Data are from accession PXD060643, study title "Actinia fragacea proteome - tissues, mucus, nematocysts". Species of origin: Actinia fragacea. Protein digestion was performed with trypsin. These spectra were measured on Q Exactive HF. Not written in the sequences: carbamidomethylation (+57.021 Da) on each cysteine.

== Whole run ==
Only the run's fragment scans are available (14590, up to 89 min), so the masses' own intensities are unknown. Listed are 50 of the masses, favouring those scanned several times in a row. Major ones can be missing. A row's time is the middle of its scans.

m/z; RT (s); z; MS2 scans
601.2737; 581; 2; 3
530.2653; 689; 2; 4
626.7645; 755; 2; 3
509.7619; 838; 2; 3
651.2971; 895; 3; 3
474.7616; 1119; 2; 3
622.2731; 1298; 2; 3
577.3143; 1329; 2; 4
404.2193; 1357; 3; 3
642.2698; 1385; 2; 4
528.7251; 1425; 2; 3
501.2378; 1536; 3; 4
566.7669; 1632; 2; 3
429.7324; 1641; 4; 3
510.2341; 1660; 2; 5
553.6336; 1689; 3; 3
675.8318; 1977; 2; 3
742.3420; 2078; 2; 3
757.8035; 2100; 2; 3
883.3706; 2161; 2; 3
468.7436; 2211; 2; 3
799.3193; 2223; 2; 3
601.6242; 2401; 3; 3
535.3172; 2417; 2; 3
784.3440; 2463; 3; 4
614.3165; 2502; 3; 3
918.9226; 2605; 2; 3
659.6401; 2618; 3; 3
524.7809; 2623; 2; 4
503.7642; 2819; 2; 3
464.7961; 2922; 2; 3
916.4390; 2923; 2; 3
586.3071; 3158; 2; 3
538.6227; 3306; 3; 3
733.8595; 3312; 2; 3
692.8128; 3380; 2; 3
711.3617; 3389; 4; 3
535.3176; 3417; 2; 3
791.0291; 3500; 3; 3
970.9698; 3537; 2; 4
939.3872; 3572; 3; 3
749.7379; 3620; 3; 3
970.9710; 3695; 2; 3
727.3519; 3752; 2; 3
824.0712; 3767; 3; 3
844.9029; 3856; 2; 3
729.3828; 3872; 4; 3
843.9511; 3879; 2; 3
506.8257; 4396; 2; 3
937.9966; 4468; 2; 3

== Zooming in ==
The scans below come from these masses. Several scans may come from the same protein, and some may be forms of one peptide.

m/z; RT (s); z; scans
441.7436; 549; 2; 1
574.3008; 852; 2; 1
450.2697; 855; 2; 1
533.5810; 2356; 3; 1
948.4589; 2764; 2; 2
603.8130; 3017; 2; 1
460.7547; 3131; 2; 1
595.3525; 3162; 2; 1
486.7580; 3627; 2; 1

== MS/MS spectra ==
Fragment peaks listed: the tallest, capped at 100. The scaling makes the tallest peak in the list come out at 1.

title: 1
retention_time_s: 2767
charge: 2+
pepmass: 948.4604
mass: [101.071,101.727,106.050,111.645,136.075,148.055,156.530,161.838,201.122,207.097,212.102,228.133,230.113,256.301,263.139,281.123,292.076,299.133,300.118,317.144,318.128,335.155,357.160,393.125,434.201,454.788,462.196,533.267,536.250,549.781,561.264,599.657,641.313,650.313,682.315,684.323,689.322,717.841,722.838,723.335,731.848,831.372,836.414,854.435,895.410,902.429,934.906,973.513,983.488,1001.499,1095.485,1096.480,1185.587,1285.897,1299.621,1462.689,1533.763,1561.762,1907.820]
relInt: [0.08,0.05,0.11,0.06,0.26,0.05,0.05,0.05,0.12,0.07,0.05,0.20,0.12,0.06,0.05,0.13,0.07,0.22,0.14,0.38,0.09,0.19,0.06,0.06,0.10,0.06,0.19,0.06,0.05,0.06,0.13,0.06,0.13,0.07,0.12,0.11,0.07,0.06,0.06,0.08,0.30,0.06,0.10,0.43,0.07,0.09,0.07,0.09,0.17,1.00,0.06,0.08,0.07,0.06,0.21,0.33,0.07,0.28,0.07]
Proposed peptide: VTSTGHTGLFPSNYVQTS
P(correct): 0.99
Source protein: Growth factor receptor-bound protein 2-like (LOC116291199, A0A6P8HEP0, Actinia tenebrosa)
Ion assignments: 106.050 = y(1), 207.097 = y(2), 335.155 = y(3), 895.410 = y(8), 201.122 = b(2), 684.323 = b(7), 854.435 = b(9), 1001.499 = b(10), 549.781 = b(11) 2+, 1185.587 = b(12), 1299.621 = b(13), 650.313 = b(13) 2+, 1462.689 = b(14), 731.848 = b(14) 2+, 1561.762 = b(15), 317.144 = y(3)-H2O, 318.128 = y(3)-NH3, 723.335 = b(8)-H2O, 836.414 = b(9)-H2O, 983.488 = b(10)-H2O, 641.313 = b(13)-H2O 2+, 722.838 = b(14)-H2O 2+, 1533.763 = a(15), 212.102 = internal QT-H2O, 228.133 = internal VQ, 230.113 = internal QT, 263.139 = internal YV, 281.123 = internal PSN-H2O, 299.133 = internal PSN, 462.196 = internal PSNY, 561.264 = internal PSNYV, 689.322 = internal PSNYVQ, 101.071 = imm(Q), 136.075 = imm(Y)

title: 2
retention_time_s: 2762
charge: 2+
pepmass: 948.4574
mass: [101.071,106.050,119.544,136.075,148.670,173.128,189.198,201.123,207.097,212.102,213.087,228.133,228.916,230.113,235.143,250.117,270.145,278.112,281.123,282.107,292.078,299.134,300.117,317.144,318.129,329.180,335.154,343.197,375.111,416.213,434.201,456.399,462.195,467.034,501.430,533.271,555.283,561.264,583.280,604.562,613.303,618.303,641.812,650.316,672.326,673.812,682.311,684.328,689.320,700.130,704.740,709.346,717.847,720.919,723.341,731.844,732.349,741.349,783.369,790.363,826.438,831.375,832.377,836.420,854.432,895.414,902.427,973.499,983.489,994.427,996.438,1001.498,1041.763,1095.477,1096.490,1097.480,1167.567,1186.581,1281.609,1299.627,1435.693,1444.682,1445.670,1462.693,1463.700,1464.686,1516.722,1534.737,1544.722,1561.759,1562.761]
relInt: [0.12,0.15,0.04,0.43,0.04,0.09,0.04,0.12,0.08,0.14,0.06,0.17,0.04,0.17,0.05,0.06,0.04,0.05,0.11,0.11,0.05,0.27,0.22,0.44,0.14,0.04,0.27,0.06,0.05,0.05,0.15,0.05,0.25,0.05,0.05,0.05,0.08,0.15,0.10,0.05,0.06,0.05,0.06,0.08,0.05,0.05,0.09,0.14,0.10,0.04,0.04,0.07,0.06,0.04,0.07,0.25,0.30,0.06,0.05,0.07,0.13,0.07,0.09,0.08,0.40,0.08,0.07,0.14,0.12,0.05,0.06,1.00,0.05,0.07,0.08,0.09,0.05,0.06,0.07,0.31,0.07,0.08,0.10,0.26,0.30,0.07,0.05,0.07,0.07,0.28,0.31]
The same precursor as scan 1 and at about the same time. Recurring here: that scan's b(13) 2+, b(14), b(14) 2+, b(15), y(1), y(2), y(3) and y(8).
Proposed peptide: VTSTGHTGLFPSNYVQTS
P(correct): 0.99
Source protein: Growth factor receptor-bound protein 2-like (LOC116291199, A0A6P8HEP0, Actinia tenebrosa)
Ion assignments: 106.050 = y(1), 207.097 = y(2), 335.154 = y(3), 895.414 = y(8), 201.123 = b(2), 583.280 = b(6), 684.328 = b(7), 741.349 = b(8), 854.432 = b(9), 1001.498 = b(10), 1299.627 = b(13), 650.316 = b(13) 2+, 1462.693 = b(14), 731.844 = b(14) 2+, 1561.759 = b(15), 317.144 = y(3)-H2O, 318.129 = y(3)-NH3, 416.213 = y(4)-H2O, 270.145 = b(3)-H2O, 723.341 = b(8)-H2O, 836.420 = b(9)-H2O, 983.489 = b(10)-H2O, 1167.567 = b(12)-H2O, 1281.609 = b(13)-H2O, 1444.682 = b(14)-H2O, 1445.670 = b(14)-NH3, 1544.722 = b(15)-NH3, 173.128 = a(2), 555.283 = a(6), 826.438 = a(9), 973.499 = a(10), 212.102 = internal QT-H2O, 228.133 = internal VQ, 230.113 = internal QT, 250.117 = internal NY-CO, 278.112 = internal NY, 281.123 = internal PSN-H2O, 299.134 = internal PSN, 329.180 = internal VQT, 462.195 = internal PSNY, 561.264 = internal PSNYV, 689.320 = internal PSNYVQ, 101.071 = imm(Q), 136.075 = imm(Y), 732.349 = b(14) 2+ isotope, 1463.700 = b(14) isotope, 1562.761 = b(15) isotope

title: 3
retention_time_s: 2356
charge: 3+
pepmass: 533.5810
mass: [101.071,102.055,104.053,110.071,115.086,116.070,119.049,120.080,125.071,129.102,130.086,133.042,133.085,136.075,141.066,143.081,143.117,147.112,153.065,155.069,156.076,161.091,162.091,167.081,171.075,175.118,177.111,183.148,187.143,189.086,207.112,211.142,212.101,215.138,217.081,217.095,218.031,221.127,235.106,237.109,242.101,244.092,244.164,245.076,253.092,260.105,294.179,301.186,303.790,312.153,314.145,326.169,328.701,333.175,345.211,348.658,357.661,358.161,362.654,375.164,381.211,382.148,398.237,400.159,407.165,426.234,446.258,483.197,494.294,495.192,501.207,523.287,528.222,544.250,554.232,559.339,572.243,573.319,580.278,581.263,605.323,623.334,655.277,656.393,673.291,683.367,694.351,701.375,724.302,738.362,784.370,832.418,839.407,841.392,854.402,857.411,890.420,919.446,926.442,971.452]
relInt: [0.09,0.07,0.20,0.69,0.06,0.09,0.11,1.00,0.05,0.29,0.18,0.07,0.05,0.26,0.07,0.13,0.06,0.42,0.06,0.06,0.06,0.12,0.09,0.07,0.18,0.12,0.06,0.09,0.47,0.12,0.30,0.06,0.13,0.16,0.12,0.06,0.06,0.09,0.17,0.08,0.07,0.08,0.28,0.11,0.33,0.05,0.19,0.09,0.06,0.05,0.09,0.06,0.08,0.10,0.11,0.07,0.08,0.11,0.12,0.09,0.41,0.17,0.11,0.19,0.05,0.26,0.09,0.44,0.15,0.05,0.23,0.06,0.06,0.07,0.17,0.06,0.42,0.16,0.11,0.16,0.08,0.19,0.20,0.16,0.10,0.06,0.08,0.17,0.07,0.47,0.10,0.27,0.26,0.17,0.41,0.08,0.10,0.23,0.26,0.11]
Proposed peptide: HDFTATSTDELSFK
P(correct): 0.99
Source protein: Growth factor receptor-bound protein 2-like (LOC116291199, A0A6P8HEP0, Actinia tenebrosa)
Ion assignments: 147.112 = y(1), 294.179 = y(2), 381.211 = y(3), 494.294 = y(4), 623.334 = y(5), 738.362 = y(6), 839.407 = y(7), 926.442 = y(8), 253.092 = b(2), 400.159 = b(3), 501.207 = b(4), 572.243 = b(5), 673.291 = b(6), 129.102 = y(1)-H2O, 130.086 = y(1)-NH3, 605.323 = y(5)-H2O, 382.148 = b(3)-H2O, 483.197 = b(4)-H2O, 242.101 = b(4)-H2O 2+, 554.232 = b(5)-H2O, 655.277 = b(6)-H2O, 544.250 = a(5), 161.091 = internal TS-CO, 171.075 = internal TS-H2O, 189.086 = internal TS, 207.112 = internal SF-CO, 217.081 = internal TD, 217.095 = internal SF-H2O, 235.106 = internal SF, 245.076 = internal DE, 358.161 = internal DEL, 102.055 = imm(E), 110.071 = imm(H), 120.080 = imm(F)

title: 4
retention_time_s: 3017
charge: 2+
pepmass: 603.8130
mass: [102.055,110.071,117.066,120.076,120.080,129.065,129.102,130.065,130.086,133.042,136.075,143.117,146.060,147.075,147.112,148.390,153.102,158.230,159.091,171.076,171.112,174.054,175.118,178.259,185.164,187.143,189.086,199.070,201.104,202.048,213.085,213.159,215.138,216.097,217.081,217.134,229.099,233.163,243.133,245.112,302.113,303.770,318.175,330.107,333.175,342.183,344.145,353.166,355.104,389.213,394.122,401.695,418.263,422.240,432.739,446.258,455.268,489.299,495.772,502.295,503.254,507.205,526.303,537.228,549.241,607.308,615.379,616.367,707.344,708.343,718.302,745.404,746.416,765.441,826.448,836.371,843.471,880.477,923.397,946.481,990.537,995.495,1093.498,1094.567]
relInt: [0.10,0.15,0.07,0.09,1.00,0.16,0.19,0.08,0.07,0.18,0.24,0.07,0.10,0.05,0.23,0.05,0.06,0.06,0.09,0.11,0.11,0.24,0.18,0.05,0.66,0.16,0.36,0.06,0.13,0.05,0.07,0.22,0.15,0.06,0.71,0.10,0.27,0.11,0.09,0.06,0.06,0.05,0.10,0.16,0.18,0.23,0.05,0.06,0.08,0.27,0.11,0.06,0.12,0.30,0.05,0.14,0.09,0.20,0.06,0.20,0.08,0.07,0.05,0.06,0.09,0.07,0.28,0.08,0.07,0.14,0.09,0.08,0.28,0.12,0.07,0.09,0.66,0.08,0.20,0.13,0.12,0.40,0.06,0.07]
Proposed peptide: SEFPMIIAGNK
P(correct): 0.99
Source protein: Ras-like protein RAS2 (LOC116288200, A0A6P8H372, Actinia tenebrosa)
Ion assignments: 147.112 = y(1), 318.175 = y(3), 389.213 = y(4), 502.295 = y(5), 615.379 = y(6), 746.416 = y(7), 843.471 = y(8), 422.240 = y(8) 2+, 990.537 = y(9), 495.772 = y(9) 2+, 217.081 = b(2), 129.102 = y(1)-H2O, 130.086 = y(1)-NH3, 826.448 = y(8)-NH3, 199.070 = b(2)-H2O, 189.086 = a(2), 342.183 = internal PMI, 455.268 = internal PMII, 526.303 = internal PMIIA, 102.055 = imm(E), 120.080 = imm(F)

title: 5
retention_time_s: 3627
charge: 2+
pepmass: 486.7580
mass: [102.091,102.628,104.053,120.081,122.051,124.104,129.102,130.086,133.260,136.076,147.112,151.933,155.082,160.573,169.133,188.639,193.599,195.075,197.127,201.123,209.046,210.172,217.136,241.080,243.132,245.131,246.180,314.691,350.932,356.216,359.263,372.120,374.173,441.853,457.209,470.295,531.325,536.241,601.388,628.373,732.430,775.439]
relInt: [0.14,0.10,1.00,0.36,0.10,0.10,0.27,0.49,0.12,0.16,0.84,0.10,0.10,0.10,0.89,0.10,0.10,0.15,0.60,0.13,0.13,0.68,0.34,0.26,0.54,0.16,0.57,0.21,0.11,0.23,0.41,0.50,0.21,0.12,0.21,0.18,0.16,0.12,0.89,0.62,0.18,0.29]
Proposed peptide: (pyro)-QEMLEIVK
P(correct): 0.99
Source protein: Neurocalcin homolog isoform X1 (LOC116305731, A0A6P8IWQ5, Actinia tenebrosa)
Ion assignments: 147.112 = y(1), 246.180 = y(2), 359.263 = y(3), 601.388 = y(5), 732.430 = y(6), 241.080 = b(2), 372.120 = b(3), 129.102 = y(1)-H2O, 130.086 = y(1)-NH3, 470.295 = y(4)-H2O, 217.136 = internal ML-CO, 243.132 = internal LE, 245.131 = internal ML, 356.216 = internal LEI, 374.173 = internal EML, 104.053 = imm(M)

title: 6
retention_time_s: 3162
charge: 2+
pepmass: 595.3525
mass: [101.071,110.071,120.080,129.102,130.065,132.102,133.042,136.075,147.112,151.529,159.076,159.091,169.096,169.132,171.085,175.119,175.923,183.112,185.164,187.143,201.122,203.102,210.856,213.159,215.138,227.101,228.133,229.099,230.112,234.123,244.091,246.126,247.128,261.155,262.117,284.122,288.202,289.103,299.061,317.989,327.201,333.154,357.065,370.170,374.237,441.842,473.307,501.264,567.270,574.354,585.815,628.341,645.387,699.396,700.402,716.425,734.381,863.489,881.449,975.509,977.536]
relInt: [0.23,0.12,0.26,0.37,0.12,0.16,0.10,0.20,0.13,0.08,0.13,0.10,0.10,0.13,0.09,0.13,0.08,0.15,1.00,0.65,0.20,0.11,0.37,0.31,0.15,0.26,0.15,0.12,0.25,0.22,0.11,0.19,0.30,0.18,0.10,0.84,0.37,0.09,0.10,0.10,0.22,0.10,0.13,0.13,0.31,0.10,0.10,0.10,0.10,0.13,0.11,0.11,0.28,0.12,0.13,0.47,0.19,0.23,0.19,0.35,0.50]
Proposed peptide: VLNFAATVLNK
P(correct): 0.99
Source protein: Uncharacterized protein LOC116300680 isoform X1 (LOC116300680, A0A6P8IFD1, Actinia tenebrosa)
Ion assignments: 147.112 = y(1), 261.155 = y(2), 374.237 = y(3), 473.307 = y(4), 574.354 = y(5), 645.387 = y(6), 716.425 = y(7), 863.489 = y(8), 977.536 = y(9), 213.159 = b(2), 327.201 = b(3), 129.102 = y(1)-H2O, 699.396 = y(7)-NH3, 185.164 = a(2), 333.154 = internal NFA, 120.080 = imm(F)

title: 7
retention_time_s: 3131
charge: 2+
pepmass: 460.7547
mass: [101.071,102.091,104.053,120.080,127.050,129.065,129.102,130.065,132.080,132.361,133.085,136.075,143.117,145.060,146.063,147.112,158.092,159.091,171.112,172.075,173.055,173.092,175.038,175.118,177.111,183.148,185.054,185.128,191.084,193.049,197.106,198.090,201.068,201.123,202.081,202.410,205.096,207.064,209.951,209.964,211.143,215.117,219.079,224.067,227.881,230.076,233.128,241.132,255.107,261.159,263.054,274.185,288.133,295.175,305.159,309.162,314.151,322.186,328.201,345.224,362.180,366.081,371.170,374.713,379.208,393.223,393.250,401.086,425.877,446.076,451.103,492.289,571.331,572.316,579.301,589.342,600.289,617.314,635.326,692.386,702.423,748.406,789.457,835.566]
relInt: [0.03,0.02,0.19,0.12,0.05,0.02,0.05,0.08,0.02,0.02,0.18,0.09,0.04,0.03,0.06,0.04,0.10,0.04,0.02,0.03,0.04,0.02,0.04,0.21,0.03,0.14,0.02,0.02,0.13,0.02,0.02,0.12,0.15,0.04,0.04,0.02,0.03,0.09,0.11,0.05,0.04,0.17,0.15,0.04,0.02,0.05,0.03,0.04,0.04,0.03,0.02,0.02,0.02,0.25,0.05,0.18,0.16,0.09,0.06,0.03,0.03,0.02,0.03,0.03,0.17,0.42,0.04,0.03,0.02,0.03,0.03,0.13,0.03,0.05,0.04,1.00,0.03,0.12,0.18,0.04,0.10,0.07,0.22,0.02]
Proposed peptide: MSLPIGFR
P(correct): 0.99
Source protein: Uncharacterized protein LOC116300680 isoform X1 (LOC116300680, A0A6P8IFD1, Actinia tenebrosa)
Ion assignments: 175.118 = y(1), 322.186 = y(2), 379.208 = y(3), 492.289 = y(4), 589.342 = y(5), 295.175 = y(5) 2+, 702.423 = y(6), 789.457 = y(7), 219.079 = b(2), 158.092 = y(1)-NH3, 305.159 = y(2)-NH3, 362.180 = y(3)-NH3, 572.316 = y(5)-NH3, 201.068 = b(2)-H2O, 314.151 = b(3)-H2O, 191.084 = a(2), 143.117 = internal IG-CO, 171.112 = internal IG, 183.148 = internal LP-CO, 201.123 = internal SL, 205.096 = internal GF, 211.143 = internal LP, 104.053 = imm(M), 120.080 = imm(F)

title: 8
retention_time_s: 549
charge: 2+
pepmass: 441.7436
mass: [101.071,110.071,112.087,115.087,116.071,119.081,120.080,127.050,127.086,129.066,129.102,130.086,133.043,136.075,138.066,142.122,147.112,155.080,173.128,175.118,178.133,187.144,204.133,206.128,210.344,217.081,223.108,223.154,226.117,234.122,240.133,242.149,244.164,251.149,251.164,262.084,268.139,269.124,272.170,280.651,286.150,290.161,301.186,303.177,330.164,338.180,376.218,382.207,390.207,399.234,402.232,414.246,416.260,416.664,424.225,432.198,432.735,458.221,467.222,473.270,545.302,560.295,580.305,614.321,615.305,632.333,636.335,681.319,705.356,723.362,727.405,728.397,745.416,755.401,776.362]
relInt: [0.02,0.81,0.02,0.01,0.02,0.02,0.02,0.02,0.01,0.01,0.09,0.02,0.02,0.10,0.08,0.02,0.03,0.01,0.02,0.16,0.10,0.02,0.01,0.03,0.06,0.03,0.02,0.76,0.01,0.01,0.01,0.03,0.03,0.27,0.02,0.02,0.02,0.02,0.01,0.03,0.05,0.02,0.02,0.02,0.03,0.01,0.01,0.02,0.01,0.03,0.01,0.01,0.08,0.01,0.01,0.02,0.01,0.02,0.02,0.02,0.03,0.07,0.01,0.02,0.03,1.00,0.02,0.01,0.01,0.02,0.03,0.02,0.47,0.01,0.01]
Proposed peptide: HISELQR
P(correct): 0.99
Source protein: Uncharacterized protein LOC116300680 isoform X1 (LOC116300680, A0A6P8IFD1, Actinia tenebrosa)
Ion assignments: 175.118 = y(1), 303.177 = y(2), 416.260 = y(3), 545.302 = y(4), 632.333 = y(5), 745.416 = y(6), 251.149 = b(2), 338.180 = b(3), 467.222 = b(4), 580.305 = b(5), 286.150 = y(2)-NH3, 399.234 = y(3)-NH3, 614.321 = y(5)-H2O, 615.305 = y(5)-NH3, 727.405 = y(6)-H2O, 728.397 = y(6)-NH3, 223.154 = a(2), 432.735 = precursor-H2O 2+, 217.081 = internal SE, 242.149 = internal LQ, 330.164 = internal ISE, 458.221 = internal SELQ, 101.071 = imm(Q), 110.071 = imm(H), 112.087 = imm(R-NH3)

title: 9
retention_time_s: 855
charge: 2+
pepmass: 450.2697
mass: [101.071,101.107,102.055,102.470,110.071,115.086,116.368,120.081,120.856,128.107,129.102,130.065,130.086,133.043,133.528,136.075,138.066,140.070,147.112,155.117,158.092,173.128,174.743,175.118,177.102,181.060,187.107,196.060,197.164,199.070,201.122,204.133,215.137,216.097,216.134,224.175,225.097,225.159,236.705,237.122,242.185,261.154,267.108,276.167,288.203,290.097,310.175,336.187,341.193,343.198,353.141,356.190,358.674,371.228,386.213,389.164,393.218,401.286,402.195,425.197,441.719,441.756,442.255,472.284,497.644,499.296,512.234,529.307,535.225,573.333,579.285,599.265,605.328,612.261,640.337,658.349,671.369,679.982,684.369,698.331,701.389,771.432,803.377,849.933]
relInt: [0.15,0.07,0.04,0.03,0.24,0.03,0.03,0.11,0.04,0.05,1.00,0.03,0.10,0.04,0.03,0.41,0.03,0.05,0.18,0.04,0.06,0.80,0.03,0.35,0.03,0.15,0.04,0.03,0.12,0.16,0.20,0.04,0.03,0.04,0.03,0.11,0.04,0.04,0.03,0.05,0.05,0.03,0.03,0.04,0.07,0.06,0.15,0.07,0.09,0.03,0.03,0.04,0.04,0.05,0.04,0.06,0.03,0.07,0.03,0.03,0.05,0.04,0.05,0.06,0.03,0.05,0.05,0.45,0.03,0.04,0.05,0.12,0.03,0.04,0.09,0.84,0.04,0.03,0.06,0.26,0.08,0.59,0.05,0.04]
Proposed peptide: KLEGPSIR
P(correct): 0.99
Source protein: Uncharacterized protein LOC116300680 isoform X1 (LOC116300680, A0A6P8IFD1, Actinia tenebrosa)
Ion assignments: 175.118 = y(1), 288.203 = y(2), 472.284 = y(4), 529.307 = y(5), 658.349 = y(6), 771.432 = y(7), 242.185 = b(2), 371.228 = b(3), 158.092 = y(1)-NH3, 640.337 = y(6)-H2O, 224.175 = b(2)-H2O, 225.159 = b(2)-NH3, 101.107 = a(1), 441.756 = precursor-NH3 2+, 102.055 = imm(E), 442.255 = precursor-NH3 2+ isotope

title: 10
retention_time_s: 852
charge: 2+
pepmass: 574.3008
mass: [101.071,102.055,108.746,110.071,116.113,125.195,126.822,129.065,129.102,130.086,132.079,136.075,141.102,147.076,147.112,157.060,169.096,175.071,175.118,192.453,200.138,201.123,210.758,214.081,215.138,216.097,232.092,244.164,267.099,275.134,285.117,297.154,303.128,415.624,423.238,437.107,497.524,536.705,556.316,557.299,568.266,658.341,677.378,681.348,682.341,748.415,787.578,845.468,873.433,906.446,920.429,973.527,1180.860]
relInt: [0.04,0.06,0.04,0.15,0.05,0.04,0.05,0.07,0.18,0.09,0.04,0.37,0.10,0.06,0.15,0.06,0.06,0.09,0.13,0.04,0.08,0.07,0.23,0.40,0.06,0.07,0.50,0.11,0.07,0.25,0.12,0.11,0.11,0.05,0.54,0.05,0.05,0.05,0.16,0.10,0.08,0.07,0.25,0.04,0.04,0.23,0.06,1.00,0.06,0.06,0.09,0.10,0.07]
Proposed peptide: SSGAPAGASTTIK
P(correct): 0.99
Source protein: Uncharacterized protein LOC116300680 isoform X1 (LOC116300680, A0A6P8IFD1, Actinia tenebrosa)
Ion assignments: 147.112 = y(1), 677.378 = y(7), 748.415 = y(8), 845.468 = y(9), 423.238 = y(9) 2+, 973.527 = y(11), 175.071 = b(2), 232.092 = b(3), 303.128 = b(4), 129.102 = y(1)-H2O, 130.086 = y(1)-NH3, 157.060 = b(2)-H2O, 214.081 = b(3)-H2O, 285.117 = b(4)-H2O, 147.076 = a(2), 275.134 = a(4), 101.071 = internal GA-CO, 129.065 = internal GA, 141.102 = internal AP-CO, 169.096 = internal AP, 215.138 = internal TI, 216.097 = internal SGA, 297.154 = internal GAPA

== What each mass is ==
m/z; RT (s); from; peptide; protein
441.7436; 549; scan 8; HISELQR; Uncharacterized protein LOC116300680 isoform X1 (A0A6P8IFD1)
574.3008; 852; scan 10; SSGAPAGASTTIK; Uncharacterized protein LOC116300680 isoform X1 (A0A6P8IFD1)
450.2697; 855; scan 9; KLEGPSIR; Uncharacterized protein LOC116300680 isoform X1 (A0A6P8IFD1)
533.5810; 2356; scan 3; HDFTATSTDELSFK; Growth factor receptor-bound protein 2-like (A0A6P8HEP0)
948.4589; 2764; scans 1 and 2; VTSTGHTGLFPSNYVQTS; Growth factor receptor-bound protein 2-like (A0A6P8HEP0)
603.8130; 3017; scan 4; SEFPMIIAGNK; Ras-like protein RAS2 (A0A6P8H372)
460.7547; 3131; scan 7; MSLPIGFR; Uncharacterized protein LOC116300680 isoform X1 (A0A6P8IFD1)
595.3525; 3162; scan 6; VLNFAATVLNK; Uncharacterized protein LOC116300680 isoform X1 (A0A6P8IFD1)
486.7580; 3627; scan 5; (pyro)-QEMLEIVK; Neurocalcin homolog isoform X1 (A0A6P8IWQ5)

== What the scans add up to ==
- Scans 1, 2 and 3: 2 peptides of Growth factor receptor-bound protein 2-like (LOC116291199, A0A6P8HEP0, Actinia tenebrosa). These scans cover residues 7-20 and 196-213 of its 213 residues.
- Scans 6, 7, 8, 9 and 10: 5 peptides of Uncharacterized protein LOC116300680 isoform X1 (LOC116300680, A0A6P8IFD1, Actinia tenebrosa). These scans cover residues 253-265, 978-985, 1541-1551, 4655-4661 and 4796-4803 of its 4885 residues.